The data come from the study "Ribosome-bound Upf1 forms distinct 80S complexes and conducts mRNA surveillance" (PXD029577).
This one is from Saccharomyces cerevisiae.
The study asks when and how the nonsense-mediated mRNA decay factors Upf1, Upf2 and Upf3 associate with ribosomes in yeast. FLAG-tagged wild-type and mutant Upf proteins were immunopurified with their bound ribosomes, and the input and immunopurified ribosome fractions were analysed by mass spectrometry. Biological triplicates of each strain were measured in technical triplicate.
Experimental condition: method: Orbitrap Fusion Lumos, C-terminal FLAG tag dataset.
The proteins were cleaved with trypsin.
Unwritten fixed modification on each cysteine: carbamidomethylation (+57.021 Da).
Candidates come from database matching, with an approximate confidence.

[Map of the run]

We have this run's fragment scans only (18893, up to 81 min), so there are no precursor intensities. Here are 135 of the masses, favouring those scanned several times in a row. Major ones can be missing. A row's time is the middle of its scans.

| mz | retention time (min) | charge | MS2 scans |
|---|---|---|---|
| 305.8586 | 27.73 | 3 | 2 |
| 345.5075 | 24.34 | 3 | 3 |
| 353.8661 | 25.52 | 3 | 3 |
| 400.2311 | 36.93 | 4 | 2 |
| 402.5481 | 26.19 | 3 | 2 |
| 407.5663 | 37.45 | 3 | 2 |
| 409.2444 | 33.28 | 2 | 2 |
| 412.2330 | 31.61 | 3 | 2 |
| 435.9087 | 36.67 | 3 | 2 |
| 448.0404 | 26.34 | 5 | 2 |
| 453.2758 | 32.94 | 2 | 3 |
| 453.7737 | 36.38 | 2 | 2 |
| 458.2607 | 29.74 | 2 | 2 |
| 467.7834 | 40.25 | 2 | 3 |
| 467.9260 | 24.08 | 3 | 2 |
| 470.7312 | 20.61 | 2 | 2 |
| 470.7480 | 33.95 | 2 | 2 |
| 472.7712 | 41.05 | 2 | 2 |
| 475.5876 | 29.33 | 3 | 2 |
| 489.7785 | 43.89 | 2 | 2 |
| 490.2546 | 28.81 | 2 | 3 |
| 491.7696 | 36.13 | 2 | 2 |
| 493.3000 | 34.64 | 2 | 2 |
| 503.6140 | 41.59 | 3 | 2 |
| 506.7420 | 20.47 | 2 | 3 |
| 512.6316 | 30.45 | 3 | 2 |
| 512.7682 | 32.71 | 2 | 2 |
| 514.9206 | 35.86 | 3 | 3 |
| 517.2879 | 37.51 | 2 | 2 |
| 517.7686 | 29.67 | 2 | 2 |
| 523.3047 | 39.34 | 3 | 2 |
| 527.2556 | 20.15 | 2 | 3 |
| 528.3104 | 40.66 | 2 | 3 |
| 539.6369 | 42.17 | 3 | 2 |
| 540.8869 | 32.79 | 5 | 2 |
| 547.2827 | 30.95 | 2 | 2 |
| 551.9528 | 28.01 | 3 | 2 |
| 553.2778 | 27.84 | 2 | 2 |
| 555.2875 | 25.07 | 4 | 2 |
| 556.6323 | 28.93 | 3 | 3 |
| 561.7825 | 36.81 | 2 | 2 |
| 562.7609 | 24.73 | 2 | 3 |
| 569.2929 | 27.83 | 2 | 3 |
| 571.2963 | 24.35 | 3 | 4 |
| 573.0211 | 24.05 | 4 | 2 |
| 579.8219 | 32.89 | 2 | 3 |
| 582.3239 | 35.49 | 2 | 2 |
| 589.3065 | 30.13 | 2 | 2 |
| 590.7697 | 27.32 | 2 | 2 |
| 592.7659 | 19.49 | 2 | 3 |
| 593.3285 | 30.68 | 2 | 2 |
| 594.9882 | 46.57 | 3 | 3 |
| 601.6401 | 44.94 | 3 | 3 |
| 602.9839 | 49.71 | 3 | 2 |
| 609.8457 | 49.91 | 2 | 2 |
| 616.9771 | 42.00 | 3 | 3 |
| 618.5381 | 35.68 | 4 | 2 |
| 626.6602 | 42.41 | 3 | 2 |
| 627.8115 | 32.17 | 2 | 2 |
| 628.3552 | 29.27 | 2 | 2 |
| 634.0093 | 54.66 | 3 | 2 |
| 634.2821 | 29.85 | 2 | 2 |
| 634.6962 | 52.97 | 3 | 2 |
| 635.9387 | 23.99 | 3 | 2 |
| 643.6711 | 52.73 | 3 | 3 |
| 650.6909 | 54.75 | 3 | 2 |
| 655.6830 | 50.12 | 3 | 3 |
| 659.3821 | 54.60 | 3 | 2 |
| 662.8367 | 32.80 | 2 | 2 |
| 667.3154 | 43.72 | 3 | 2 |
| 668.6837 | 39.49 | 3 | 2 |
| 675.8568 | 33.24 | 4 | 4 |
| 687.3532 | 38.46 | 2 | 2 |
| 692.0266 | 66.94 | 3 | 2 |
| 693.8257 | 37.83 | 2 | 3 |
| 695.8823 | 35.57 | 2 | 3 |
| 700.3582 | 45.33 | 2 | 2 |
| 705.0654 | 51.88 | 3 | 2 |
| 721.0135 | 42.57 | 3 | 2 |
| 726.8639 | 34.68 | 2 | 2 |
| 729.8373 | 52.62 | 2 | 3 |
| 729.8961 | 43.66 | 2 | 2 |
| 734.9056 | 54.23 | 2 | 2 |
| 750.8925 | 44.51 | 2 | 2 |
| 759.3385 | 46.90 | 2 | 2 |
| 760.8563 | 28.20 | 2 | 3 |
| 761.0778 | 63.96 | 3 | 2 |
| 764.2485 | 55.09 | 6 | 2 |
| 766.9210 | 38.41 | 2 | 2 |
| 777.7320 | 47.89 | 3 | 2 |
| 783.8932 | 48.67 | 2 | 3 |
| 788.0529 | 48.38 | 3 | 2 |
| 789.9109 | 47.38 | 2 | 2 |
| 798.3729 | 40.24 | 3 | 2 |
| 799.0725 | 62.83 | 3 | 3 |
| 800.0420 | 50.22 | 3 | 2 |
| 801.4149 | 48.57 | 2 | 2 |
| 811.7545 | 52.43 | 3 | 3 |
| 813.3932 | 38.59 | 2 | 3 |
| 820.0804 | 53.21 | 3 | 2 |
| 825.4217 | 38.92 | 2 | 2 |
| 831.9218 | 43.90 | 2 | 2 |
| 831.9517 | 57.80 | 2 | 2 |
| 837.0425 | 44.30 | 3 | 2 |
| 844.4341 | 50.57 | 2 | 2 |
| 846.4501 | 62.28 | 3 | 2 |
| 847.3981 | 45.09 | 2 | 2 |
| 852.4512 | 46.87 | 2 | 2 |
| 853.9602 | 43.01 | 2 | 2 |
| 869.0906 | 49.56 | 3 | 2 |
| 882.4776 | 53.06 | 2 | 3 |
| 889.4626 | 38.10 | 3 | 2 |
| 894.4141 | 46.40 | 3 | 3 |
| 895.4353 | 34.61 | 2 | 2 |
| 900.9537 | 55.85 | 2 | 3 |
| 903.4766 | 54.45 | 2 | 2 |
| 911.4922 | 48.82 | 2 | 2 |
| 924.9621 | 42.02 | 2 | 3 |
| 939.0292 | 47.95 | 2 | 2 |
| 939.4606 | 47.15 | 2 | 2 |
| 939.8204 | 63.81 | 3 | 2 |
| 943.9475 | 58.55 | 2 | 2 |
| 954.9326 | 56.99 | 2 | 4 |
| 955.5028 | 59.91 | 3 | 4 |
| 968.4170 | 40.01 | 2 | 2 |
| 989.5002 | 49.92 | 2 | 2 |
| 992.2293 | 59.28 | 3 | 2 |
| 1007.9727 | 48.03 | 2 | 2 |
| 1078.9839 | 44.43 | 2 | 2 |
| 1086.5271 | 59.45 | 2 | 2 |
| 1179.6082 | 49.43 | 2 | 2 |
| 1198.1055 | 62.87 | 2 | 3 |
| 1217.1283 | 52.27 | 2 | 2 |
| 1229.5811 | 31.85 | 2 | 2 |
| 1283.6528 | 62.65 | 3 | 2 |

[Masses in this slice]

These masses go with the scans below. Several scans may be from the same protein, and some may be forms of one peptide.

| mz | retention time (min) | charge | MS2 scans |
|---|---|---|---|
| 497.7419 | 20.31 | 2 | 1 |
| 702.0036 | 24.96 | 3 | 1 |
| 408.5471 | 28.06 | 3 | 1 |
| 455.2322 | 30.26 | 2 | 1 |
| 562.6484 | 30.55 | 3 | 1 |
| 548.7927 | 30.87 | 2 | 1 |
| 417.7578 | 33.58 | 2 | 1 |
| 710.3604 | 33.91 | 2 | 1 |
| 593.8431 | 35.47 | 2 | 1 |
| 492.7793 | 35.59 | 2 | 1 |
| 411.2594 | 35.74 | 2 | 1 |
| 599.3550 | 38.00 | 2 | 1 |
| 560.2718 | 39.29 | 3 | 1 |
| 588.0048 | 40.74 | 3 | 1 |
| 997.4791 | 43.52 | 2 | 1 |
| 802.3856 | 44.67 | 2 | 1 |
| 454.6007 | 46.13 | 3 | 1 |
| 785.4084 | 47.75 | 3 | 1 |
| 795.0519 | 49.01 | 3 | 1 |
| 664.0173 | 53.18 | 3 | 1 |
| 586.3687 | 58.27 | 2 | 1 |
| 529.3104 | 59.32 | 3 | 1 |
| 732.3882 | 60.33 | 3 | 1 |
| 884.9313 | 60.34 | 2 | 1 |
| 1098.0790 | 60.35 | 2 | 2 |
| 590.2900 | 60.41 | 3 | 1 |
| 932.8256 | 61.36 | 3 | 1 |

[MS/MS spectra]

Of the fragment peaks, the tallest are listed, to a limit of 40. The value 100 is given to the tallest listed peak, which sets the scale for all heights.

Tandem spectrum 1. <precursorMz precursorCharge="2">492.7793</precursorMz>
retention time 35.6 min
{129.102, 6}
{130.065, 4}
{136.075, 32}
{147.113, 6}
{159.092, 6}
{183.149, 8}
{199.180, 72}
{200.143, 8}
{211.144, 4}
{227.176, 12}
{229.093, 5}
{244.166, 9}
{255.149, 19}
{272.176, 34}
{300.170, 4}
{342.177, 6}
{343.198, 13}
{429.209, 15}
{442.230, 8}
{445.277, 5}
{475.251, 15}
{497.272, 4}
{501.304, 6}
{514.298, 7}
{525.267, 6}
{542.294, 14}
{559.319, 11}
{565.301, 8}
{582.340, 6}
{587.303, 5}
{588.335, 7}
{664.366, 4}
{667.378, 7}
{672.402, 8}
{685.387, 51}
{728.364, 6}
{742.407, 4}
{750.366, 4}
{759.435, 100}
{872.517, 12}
Ions assigned:
y1-H2O	129.102
y1	147.113
immonium W	159.092
y2	244.166
a2	272.176
b2	300.170
y7++	343.198
int PLSGS	442.230
y5	475.251
y6	588.335
y7-H2O	667.378
y7	685.387
Likeliest peptide: WLPLSGSPK - firm
Further peaks fit a co-eluting peptide: LISLNNIAK [z=2] - b2 227.176, y4 445.277, y5 559.319, y6 672.402, y7 759.435, y8 872.517

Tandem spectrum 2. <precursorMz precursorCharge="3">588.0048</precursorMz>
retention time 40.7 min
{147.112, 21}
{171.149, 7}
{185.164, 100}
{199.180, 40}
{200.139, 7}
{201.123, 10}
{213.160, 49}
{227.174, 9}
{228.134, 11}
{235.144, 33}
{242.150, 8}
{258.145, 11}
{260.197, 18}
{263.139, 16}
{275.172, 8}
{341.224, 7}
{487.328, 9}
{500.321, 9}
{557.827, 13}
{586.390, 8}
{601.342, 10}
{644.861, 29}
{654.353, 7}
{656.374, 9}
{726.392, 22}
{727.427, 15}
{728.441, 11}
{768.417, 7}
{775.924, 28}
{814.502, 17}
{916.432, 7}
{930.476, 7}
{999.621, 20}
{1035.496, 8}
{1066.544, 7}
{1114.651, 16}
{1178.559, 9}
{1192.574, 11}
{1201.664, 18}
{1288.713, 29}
Ions assigned:
y1	147.112
a2	185.164
b2	213.160
y2	260.197
y4	487.328
y9++	500.321
y5	586.390
y7	814.502
y9	999.621
Likeliest peptide: IVVYSSNGKDIVNIIK - good

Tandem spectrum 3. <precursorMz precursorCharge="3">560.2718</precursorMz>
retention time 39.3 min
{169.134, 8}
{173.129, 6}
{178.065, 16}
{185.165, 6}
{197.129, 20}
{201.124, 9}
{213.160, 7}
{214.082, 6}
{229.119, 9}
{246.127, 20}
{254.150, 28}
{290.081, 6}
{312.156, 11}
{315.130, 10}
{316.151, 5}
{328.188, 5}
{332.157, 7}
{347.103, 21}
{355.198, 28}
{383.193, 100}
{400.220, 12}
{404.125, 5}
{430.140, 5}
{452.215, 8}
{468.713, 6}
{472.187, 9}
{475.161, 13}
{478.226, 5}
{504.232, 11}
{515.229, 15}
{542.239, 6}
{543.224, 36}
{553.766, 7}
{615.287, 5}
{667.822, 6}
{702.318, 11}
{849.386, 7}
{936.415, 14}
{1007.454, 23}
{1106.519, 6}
Ions assigned:
b3-H2O	214.082
y8++	468.713
y4	478.226
y9++	504.232
y10++	553.766
y5	615.287
y12++	667.822
y6	702.318
y7	849.386
y8	936.415
y9	1007.454
y10	1106.519
Likeliest peptide: GSSLDLVASFSHDSTR - firm

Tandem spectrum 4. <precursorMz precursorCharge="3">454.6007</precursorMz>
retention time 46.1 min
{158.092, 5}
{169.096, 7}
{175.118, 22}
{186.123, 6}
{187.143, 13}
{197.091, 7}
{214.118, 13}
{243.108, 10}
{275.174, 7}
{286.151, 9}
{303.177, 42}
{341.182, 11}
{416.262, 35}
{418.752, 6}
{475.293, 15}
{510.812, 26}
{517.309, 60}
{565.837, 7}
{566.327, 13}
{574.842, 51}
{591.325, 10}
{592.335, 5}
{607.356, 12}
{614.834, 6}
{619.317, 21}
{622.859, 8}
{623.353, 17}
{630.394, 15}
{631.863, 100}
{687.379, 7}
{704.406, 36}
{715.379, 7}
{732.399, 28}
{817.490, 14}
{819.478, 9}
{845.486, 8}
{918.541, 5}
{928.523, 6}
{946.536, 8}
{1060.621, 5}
Ions assigned: none made
Likeliest peptide: unknown

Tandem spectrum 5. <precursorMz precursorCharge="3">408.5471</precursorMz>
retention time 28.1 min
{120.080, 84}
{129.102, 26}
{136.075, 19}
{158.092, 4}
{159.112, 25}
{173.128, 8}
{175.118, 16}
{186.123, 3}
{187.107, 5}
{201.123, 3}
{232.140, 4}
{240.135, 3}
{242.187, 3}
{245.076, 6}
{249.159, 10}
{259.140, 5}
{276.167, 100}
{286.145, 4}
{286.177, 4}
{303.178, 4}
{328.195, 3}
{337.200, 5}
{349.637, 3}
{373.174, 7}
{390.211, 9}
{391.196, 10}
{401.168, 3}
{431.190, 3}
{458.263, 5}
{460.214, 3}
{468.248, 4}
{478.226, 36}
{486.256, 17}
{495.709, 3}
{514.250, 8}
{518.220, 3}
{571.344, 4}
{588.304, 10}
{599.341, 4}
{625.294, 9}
Ions assigned:
immonium F	120.080
y1-NH3	158.092
y1	175.118
b2	242.187
int ED	245.076
y2-NH3	259.140
y2	276.167
int KED	373.174
y3	391.196
a4	458.263
y4-H2O	460.214
b4-H2O	468.248
y4	478.226
b4	486.256
a5	571.344
b5	599.341
y5	625.294
Likeliest peptide: IKEDLFSDTR - firm

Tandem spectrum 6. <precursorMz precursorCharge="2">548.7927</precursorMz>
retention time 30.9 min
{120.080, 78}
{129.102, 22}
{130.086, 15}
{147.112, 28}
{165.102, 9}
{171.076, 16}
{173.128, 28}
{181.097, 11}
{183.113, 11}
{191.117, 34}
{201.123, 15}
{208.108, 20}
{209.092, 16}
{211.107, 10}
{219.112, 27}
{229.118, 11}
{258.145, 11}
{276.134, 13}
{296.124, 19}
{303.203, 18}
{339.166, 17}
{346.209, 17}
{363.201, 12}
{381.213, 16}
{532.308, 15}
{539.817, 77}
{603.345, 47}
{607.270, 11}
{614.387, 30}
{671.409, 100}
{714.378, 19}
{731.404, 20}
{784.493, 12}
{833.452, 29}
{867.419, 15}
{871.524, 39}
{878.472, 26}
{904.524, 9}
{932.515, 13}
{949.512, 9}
Ions assigned:
immonium F	120.080
y1-H2O	129.102
y1-NH3	130.086
y1	147.112
a2	191.117
b2	219.112
y2-NH3	258.145
y3	346.209
y5	532.308
y6	603.345
y7-NH3	714.378
y7	731.404
y8	878.472
y9	949.512
Likeliest peptide: FAFQASVAQK - firm

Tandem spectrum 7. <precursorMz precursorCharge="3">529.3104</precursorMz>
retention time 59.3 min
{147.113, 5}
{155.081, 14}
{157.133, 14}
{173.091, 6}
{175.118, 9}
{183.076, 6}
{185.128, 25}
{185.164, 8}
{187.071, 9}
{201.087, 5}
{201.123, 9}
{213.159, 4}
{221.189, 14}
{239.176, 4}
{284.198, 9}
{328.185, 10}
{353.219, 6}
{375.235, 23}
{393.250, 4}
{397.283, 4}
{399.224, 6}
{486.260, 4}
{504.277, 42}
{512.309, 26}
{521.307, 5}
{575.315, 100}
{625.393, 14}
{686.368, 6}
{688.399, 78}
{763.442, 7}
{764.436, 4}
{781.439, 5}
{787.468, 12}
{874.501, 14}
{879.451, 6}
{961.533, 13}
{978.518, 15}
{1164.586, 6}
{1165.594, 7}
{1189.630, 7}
Ions assigned:
a2	157.133
int AE-CO	173.091
y1	175.118
int AE-H2O	183.076
b2	185.128
int VI-CO	185.164
int AE	201.087
int IS	201.123
int VI	213.159
b3	284.198
int VID	328.185
y3	375.235
b4	397.283
int AVID	399.224
y4	504.277
b5	512.309
y5	575.315
b6	625.393
y6	688.399
b8-H2O	781.439
y7	787.468
y8	874.501
y9	961.533
Likeliest peptide: LAVIDISSVLAESIR - firm

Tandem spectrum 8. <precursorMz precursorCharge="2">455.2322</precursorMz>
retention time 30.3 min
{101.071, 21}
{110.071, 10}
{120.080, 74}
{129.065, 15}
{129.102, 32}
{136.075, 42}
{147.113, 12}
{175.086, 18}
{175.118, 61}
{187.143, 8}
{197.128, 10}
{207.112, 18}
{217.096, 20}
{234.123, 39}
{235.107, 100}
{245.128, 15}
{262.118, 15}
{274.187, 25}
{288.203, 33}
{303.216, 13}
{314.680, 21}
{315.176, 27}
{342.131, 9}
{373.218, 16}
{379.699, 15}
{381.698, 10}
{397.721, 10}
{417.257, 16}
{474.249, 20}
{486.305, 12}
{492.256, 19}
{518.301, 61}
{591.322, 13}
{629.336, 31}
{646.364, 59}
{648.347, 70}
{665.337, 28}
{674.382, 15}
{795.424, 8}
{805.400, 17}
Ions assigned:
immonium F	120.080
y1	175.118
a2	234.123
b2	262.118
y2	303.216
y5	648.347
Likeliest peptide: NFM(+15.99)TPKR - tentative

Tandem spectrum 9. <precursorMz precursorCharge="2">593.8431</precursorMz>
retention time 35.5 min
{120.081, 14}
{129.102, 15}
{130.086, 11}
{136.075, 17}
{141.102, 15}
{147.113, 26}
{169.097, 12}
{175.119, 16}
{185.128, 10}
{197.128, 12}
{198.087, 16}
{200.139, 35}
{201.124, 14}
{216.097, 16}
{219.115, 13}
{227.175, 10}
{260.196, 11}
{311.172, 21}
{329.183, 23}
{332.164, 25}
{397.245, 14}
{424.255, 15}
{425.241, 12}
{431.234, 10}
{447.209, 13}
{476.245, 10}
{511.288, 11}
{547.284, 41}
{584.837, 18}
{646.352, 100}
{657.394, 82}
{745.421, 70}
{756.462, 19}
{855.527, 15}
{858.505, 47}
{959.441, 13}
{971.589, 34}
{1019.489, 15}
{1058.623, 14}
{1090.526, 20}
Ions assigned:
y1	175.119
b2-H2O	198.087
int SL	201.124
b2	216.097
int LL	227.175
b3-H2O	311.172
b3	329.183
b4-H2O	424.255
b4-NH3	425.241
y4	476.245
y5	547.284
precursor-H2O++	584.837
y6	646.352
y7	745.421
y8	858.505
y9	971.589
y10	1058.623
Likeliest peptide: QSLLVVATAER - firm

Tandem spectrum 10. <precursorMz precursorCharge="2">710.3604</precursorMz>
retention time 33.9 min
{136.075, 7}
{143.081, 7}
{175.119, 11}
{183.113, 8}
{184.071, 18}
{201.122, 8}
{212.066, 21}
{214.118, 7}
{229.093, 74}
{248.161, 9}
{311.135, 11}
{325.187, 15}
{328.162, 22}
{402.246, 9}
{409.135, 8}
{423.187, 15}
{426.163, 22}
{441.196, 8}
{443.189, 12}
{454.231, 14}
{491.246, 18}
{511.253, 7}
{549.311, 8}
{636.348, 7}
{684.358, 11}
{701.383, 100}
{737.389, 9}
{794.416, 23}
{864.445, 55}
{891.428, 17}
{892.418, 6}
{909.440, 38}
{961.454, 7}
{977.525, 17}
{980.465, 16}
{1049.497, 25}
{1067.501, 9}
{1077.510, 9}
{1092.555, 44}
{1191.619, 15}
Ions assigned:
immonium Y	136.075
b2-NH3	212.066
int NV	214.118
b2	229.093
y2	248.161
b3-NH3	311.135
int PLN	325.187
b3	328.162
b4-NH3	426.163
b4	443.189
int PLNE	454.231
y4	491.246
y6-NH3	684.358
y6	701.383
y7	864.445
y8	977.525
y9	1092.555
y10	1191.619
Likeliest peptide: NNVDIYPLNETK - firm

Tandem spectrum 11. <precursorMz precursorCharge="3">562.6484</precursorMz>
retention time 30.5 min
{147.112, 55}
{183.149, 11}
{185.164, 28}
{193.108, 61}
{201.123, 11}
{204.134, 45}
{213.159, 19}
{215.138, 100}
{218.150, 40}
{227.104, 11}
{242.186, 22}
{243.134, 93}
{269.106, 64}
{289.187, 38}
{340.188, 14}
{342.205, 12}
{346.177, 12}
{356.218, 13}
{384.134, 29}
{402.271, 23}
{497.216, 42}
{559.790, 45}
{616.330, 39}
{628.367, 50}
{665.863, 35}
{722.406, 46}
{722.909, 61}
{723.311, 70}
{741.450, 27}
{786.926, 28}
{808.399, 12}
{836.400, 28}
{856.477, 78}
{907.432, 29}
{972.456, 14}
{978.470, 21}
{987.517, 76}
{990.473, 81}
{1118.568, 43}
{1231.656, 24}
Ions assigned:
y1	147.112
int IV-CO	185.164
y2	204.134
int IV	213.159
a2	215.138
int LK	242.186
b2	243.134
int EIV	342.205
b3	356.218
y10++	559.790
y11++	616.330
y12++	665.863
y13++	722.406
y13++ M+1	722.909
y14++	786.926
y9-H2O	972.456
y9	990.473
y10	1118.568
y11	1231.656
Likeliest peptide: LEIVLKGDEKDLEGK - firm

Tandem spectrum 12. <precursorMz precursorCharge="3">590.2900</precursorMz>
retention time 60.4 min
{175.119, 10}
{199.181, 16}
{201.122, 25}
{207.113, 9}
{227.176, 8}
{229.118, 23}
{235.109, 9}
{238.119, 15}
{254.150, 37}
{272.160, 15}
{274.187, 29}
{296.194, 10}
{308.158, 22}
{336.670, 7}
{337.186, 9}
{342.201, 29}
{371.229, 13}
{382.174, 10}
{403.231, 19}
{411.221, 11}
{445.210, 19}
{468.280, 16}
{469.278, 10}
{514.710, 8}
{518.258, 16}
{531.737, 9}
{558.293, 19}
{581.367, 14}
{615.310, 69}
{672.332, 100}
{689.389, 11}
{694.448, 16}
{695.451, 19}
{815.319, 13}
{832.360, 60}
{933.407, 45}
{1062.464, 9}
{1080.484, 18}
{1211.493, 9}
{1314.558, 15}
Ions assigned:
y1	175.119
int LI-CO	199.181
a2	201.122
int SF-CO	207.113
int LI	227.176
b2	229.118
int SF	235.109
y2	274.187
y5++	308.158
y6++	336.670
b3	342.201
int SFF	382.174
y3	403.231
y4	518.258
y9-H2O++	531.737
y5	615.310
y6	672.332
b6	689.389
y7	832.360
y8	933.407
y9-H2O	1062.464
y9	1080.484
Likeliest peptide: LDLISFFTCGPDEVR - firm

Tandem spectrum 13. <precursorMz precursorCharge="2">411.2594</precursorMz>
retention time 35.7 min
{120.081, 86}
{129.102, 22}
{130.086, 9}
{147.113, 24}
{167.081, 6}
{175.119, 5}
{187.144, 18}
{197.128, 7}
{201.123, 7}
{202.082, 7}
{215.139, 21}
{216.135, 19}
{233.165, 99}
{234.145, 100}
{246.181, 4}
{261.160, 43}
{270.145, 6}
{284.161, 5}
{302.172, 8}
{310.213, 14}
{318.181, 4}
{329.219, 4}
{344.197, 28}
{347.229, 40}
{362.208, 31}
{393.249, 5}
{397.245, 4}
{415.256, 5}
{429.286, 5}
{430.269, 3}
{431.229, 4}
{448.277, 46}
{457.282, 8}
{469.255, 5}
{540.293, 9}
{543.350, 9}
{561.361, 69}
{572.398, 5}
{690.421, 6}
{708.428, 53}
Ions assigned:
immonium F	120.081
y1-H2O	129.102
y1-NH3	130.086
y1	147.113
int LT-CO	187.144
int LT-H2O	197.128
int IS	201.123
int LT	215.139
y2-H2O	216.135
a2	233.165
y2	234.145
b2	261.160
int TIS-H2O	284.161
int TIS	302.172
y3-H2O	329.219
int FLT-H2O	344.197
y3	347.229
int FLT	362.208
int LTIS	415.256
y4-H2O	430.269
y4	448.277
b4-H2O	457.282
y5-H2O	543.350
y5	561.361
y6-H2O	690.421
y6	708.428
Likeliest peptide: IFLTISK - firm

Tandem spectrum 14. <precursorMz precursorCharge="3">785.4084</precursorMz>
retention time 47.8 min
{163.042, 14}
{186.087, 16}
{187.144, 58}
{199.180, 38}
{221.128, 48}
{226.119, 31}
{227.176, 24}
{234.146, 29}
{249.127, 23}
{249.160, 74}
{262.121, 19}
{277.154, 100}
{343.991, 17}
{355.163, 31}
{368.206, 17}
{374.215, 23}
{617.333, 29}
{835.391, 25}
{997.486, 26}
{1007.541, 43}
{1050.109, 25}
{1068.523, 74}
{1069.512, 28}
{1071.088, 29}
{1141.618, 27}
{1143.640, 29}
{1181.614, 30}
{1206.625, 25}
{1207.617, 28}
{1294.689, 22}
Ions assigned:
y2	234.146
a2	249.160
b2	277.154
y8	997.486
y9	1068.523
y10	1181.614
y11	1294.689
Likeliest peptide: YLLIANNEELIAYDLKEDSK - good

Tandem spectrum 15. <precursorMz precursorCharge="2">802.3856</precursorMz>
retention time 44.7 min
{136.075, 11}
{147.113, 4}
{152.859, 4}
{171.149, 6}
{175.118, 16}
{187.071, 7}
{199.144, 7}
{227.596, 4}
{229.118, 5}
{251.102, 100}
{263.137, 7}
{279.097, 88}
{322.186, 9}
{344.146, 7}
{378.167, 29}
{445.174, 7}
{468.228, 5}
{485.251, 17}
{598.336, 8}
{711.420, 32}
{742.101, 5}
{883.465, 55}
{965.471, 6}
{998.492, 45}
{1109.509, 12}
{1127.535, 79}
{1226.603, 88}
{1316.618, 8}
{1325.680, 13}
Ions assigned:
immonium Y	136.075
int VV-CO	171.149
y1	175.118
int VV	199.144
int VE	229.118
a2	251.102
int YV	263.137
b2	279.097
y2	322.186
int VED	344.146
b3	378.167
y3-NH3	468.228
y3	485.251
y4	598.336
y5	711.420
y7	883.465
y8	998.492
y9	1127.535
y10	1226.603
y11	1325.680
Likeliest peptide: DYVVEDGDIIYFR - firm

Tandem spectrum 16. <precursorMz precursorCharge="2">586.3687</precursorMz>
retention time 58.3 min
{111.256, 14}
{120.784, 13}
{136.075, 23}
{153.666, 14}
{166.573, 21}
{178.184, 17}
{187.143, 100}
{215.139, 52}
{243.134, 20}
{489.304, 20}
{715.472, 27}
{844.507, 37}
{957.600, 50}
Ions assigned:
a2	187.143
b2	215.139
int LE	243.134
y4	489.304
y6	715.472
y7	844.507
y8	957.600
Likeliest peptide: TLLELLTQLK - good

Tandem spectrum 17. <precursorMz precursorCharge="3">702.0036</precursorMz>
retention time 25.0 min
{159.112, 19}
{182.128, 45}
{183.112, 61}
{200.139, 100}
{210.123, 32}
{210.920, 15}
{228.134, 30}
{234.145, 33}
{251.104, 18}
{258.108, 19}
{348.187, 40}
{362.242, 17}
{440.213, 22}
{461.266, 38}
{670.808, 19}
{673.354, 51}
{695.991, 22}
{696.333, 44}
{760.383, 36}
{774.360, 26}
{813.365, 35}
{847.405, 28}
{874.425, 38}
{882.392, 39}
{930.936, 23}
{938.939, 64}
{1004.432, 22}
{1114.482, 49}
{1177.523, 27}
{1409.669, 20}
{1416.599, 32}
Ions assigned:
a2	200.139
b2-H2O	210.123
b2	228.134
y2	234.145
y3	348.187
int PDLN	440.213
y4	461.266
y6	673.354
precursor-NH3+++	696.333
y7	760.383
y13++	774.360
b14-H2O++	813.365
y8	874.425
y15++	882.392
y16++	938.939
b9-NH3	1114.482
Likeliest peptide: QVLSECREEVNSPDLNSK - firm

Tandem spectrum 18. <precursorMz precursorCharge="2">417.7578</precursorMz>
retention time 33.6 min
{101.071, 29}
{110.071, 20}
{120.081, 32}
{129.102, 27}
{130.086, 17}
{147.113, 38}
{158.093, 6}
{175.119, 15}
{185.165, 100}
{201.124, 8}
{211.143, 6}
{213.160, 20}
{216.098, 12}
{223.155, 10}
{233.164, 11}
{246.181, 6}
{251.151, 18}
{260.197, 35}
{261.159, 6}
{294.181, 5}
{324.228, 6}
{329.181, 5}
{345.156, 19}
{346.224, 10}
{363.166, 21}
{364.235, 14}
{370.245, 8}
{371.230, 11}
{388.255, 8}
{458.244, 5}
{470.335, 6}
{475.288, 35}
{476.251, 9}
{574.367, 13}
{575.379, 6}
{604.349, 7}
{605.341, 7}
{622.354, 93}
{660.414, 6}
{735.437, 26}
Ions assigned:
immonium Q	101.071
immonium F	120.081
y1-H2O	129.102
y1-NH3	130.086
y1	147.113
a2	185.165
b2	213.160
int SQ	216.098
int LF-CO	233.164
y2	260.197
int LF	261.159
int SQL	329.181
int FSQ-H2O	345.156
int FSQ	363.166
y3-H2O	370.245
y3-NH3	371.230
y3	388.255
y4	475.288
int LFSQ	476.251
y5-H2O	604.349
y5	622.354
y6	735.437
Likeliest peptide: VLFSQLK - firm

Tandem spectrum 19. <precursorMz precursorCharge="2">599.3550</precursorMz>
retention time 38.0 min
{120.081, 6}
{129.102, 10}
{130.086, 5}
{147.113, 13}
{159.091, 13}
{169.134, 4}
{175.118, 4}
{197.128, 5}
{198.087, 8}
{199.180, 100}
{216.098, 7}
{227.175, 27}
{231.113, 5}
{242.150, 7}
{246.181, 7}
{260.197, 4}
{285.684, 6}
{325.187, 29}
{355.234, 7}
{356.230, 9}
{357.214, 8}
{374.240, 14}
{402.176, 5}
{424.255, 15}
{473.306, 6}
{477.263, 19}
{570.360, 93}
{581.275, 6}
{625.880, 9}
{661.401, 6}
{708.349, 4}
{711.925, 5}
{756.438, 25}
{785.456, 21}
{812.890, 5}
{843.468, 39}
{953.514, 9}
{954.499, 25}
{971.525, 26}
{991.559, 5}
Ions assigned:
y1-H2O	129.102
y1-NH3	130.086
y1	147.113
immonium W	159.091
int PV-CO	169.134
int PV	197.128
int QS-H2O	198.087
a2	199.180
int QS	216.098
b2	227.175
int IQ	242.150
y2	246.181
y5++	285.684
int PVQ	325.187
b3	355.234
y3-H2O	356.230
y3-NH3	357.214
y3	374.240
int QSW	402.176
b4-H2O	424.255
y4	473.306
y8-H2O++	477.263
y5	570.360
y6	756.438
y7	843.468
y8-H2O	953.514
y8-NH3	954.499
y8	971.525
Likeliest peptide: LIQSWPVQVK - firm

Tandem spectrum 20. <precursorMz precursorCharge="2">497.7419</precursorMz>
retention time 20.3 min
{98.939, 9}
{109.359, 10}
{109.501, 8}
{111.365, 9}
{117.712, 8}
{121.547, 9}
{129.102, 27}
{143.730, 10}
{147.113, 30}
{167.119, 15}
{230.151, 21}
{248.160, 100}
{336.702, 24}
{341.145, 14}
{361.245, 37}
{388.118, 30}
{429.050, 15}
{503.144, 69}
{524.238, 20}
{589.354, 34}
Ions assigned:
y1-H2O	129.102
y1	147.113
y2-H2O	230.151
y2	248.160
y3	361.245
b3-H2O	388.118
b4-H2O	503.144
y5	589.354
Likeliest peptide: EEM(+15.99)DLITK - firm

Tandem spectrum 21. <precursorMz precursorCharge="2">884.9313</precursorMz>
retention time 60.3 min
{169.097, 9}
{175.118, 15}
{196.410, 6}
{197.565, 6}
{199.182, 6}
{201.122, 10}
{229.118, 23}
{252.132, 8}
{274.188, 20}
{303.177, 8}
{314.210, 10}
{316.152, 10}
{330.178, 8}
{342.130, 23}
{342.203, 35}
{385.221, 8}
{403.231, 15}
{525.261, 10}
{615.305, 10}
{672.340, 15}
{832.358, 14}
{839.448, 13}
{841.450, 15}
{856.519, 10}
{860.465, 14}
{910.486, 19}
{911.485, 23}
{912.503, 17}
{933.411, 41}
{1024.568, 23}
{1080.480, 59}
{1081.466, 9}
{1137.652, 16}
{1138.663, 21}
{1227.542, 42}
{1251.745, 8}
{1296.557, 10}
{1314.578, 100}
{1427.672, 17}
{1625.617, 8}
Same neutral mass as scan 12, in a different charge state and at about the same time. Shared peaks include that scan's y1, y2, y3, y5, y6, y7, y8 and y9.
Ions assigned:
y1	175.118
a2	201.122
b2	229.118
y2	274.188
a3	314.210
int PDE	342.130
b3	342.203
y3-H2O	385.221
y3	403.231
y5	615.305
y6	672.340
y7	832.358
y8	933.411
y9	1080.480
y10	1227.542
y11-H2O	1296.557
y11	1314.578
y12	1427.672
Likeliest peptide: LDLISFFTCGPDEVR - firm

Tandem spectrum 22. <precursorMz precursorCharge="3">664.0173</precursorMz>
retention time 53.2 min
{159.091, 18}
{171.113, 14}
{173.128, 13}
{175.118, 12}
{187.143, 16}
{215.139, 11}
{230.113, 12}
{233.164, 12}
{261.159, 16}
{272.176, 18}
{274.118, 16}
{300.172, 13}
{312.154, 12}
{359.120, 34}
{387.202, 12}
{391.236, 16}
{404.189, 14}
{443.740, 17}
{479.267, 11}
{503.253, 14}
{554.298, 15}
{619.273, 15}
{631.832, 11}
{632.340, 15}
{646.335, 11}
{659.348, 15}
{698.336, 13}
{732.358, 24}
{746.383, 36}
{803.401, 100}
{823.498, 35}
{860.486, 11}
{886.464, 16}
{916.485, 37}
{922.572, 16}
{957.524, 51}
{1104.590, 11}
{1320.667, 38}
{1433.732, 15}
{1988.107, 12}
Ions assigned:
y1	175.118
b3	359.120
y3	404.189
y4	503.253
b5	619.273
y6	659.348
b6	732.358
y7	746.383
y8	803.401
y9	916.485
Likeliest peptide: DQDIFIITQIGSGVVNDR - good

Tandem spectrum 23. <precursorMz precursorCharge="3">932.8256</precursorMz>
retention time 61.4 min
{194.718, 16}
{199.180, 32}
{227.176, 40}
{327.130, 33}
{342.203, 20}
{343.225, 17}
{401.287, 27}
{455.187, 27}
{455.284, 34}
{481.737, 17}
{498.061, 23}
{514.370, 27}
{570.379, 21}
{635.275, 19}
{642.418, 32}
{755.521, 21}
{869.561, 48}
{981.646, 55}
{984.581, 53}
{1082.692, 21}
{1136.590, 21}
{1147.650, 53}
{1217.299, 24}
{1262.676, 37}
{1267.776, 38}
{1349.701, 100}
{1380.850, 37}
Ions assigned:
a2	199.180
b2	227.176
int PND	327.130
int LLD	342.203
y3	401.287
int PNDQ	455.187
b4	455.284
y4	514.370
y5	642.418
y6	755.521
y7	869.561
y8	984.581
b10	1136.590
y9	1147.650
y10	1262.676
y11	1349.701
Likeliest peptide: LLLDLNPNDQPTLSDYDNIQLLLR - good

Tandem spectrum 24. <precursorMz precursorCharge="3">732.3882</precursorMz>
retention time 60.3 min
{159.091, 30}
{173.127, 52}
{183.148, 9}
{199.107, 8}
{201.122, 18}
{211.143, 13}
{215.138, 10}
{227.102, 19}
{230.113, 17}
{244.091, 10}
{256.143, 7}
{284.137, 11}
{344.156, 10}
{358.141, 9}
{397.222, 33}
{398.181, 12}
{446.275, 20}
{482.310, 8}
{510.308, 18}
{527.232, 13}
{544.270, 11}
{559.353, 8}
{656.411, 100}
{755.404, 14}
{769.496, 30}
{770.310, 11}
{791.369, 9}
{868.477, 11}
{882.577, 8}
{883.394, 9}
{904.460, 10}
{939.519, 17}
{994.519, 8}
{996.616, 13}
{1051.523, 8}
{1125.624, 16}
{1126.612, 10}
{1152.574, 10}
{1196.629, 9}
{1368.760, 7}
Ions assigned:
immonium W	159.091
a2	173.127
int LP-CO	183.148
b2	201.122
int LP	211.143
int IT	215.138
int TQ	230.113
int NE	244.091
int PW-CO	256.143
int PW	284.137
int TQN	344.156
int PLW	397.222
int NPW	398.181
y3	446.275
int LPLW	510.308
b5	544.270
y4	559.353
y5	656.411
y6	769.496
int PWNEEN	770.310
y7	882.577
y8	996.616
Likeliest peptide: SITQNPWNEENLLPLWLK - firm

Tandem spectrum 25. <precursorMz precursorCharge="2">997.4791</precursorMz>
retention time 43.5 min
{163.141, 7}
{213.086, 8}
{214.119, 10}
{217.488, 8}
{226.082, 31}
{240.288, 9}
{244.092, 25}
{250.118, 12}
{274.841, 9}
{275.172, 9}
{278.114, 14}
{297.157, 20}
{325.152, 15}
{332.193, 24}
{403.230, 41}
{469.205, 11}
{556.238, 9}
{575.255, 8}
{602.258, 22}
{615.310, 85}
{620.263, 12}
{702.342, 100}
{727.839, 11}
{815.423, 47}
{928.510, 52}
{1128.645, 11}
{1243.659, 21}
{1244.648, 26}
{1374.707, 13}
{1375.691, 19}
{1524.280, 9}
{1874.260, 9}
Ions assigned:
int PD	213.086
int NV	214.119
b2-H2O	226.082
b2	244.092
int NY-CO	250.118
y3	275.172
int NY	278.114
b3-H2O	325.152
y4	332.193
y5	403.230
int PDAGGA	469.205
b5-H2O	602.258
y7	615.310
b5	620.263
y8	702.342
y9	815.423
y10	928.510
y12	1128.645
y13	1243.659
y14	1374.707
Likeliest peptide: ENVNYMDSIIISPDAGGAK - firm

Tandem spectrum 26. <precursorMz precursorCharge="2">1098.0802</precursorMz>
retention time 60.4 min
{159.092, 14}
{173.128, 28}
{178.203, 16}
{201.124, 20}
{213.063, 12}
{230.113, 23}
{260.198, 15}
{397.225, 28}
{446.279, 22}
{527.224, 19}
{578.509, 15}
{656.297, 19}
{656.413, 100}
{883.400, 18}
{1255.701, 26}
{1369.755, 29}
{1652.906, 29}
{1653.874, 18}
Same neutral mass as scan 24, at another charge and at about the same time. Recurring here: scan 24's b2, y3 and y5.
Ions assigned:
immonium W	159.092
a2	173.128
b2	201.124
int TQ	230.113
y2	260.198
int PLW	397.225
y3	446.279
int PWNE	527.224
y5	656.413
Likeliest peptide: SITQNPWNEENLLPLWLK - tentative

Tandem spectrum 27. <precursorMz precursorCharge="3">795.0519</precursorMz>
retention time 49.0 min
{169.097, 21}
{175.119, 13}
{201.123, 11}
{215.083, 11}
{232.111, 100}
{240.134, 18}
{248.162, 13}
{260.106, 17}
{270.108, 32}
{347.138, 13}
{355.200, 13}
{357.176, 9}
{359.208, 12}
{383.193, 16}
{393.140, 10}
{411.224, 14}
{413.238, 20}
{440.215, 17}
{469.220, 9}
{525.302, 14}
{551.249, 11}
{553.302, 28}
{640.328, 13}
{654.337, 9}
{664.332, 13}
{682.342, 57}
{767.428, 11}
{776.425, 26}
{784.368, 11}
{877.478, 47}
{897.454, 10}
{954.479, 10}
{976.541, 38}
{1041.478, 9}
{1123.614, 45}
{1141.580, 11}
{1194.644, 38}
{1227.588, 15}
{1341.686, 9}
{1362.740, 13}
Ions assigned:
a2	232.111
y2	248.162
b2	260.106
b3	347.138
y3	411.224
int PYHA	469.220
y5	553.302
y6	640.328
y9	954.479
y11	1227.588
Likeliest peptide: CVSLDPYHALSWSNLSAAYTK - good

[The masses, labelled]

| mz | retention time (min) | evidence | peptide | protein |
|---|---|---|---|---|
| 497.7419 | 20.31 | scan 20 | EEM(+15.99)DLITK | OLA1 |
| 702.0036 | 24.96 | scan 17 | QVLSECREEVNSPDLNSK | APL5 |
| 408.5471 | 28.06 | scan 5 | IKEDLFSDTR | RRP1 |
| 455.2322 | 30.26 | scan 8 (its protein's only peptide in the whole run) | NFM(+15.99)TPKR (uncertain) | STB1, if the peptide is right (rests on one peptide) |
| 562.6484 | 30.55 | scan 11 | LEIVLKGDEKDLEGK | EFT1 |
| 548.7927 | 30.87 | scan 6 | FAFQASVAQK | UTP9 |
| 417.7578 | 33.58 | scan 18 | VLFSQLK | RRP1 |
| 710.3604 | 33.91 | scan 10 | NNVDIYPLNETK | UTP9 |
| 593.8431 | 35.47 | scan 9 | QSLLVVATAER | GLE2 |
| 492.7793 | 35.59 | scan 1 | WLPLSGSPK | RRP1 |
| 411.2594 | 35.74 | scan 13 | IFLTISK | UTP9 |
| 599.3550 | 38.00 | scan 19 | LIQSWPVQVK | UTP9 |
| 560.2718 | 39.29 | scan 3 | GSSLDLVASFSHDSTR | UTP9 |
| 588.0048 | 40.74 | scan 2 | IVVYSSNGKDIVNIIK | UTP9 |
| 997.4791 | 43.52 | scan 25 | ENVNYMDSIIISPDAGGAK | PRS3 |
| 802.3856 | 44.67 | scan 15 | DYVVEDGDIIYFR | OLA1 |
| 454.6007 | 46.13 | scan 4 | no label | - |
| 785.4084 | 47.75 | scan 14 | YLLIANNEELIAYDLKEDSK | UTP9 |
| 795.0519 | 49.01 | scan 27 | CVSLDPYHALSWSNLSAAYTK | EMW1 |
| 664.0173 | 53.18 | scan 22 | DQDIFIITQIGSGVVNDR | PRS3 |
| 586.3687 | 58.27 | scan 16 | TLLELLTQLK | TOR2 |
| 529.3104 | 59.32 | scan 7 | LAVIDISSVLAESIR | PRS3 |
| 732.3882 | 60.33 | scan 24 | SITQNPWNEENLLPLWLK | UTP9 |
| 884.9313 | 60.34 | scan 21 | LDLISFFTCGPDEVR | OLA1 |
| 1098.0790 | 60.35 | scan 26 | SITQNPWNEENLLPLWLK (uncertain) | UTP9, if the peptide is right |
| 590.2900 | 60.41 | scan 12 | LDLISFFTCGPDEVR | OLA1 |
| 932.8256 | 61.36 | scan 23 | LLLDLNPNDQPTLSDYDNIQLLLR | EMW1 |

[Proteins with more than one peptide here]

- Scans 1, 5 and 18: 3 peptides of Ribosomal RNA-processing protein 1 (RRP1, P35178). These scans cover residues 128-134, 156-164 and 238-247 of its 278 residues.
- Scans 2, 3, 6, 10, 13, 14, 19 and 24: 8 peptides of U3 small nucleolar RNA-associated protein 9 (UTP9, P38882). These scans cover residues 2-39, 111-126, 228-257 and 433-457 of its 575 residues. Scan 26 may belong here too.
- Scans 7, 22 and 25: 3 peptides of Ribose-phosphate pyrophosphokinase 3 (PRS3, P38689). These scans cover residues 52-69, 160-178 and 289-303 of its 320 residues.
- Scans 12, 15, 20 and 21: 3 peptides of Obg-like ATPase 1 (OLA1, P38219). These scans cover residues 185-192, 305-319 and 376-388 of its 394 residues.
- Scans 23 and 27: 2 peptides of Essential for maintenance of the cell wall protein 1 (EMW1, P42842). These scans cover residues 384-407 and 663-683 of its 904 residues.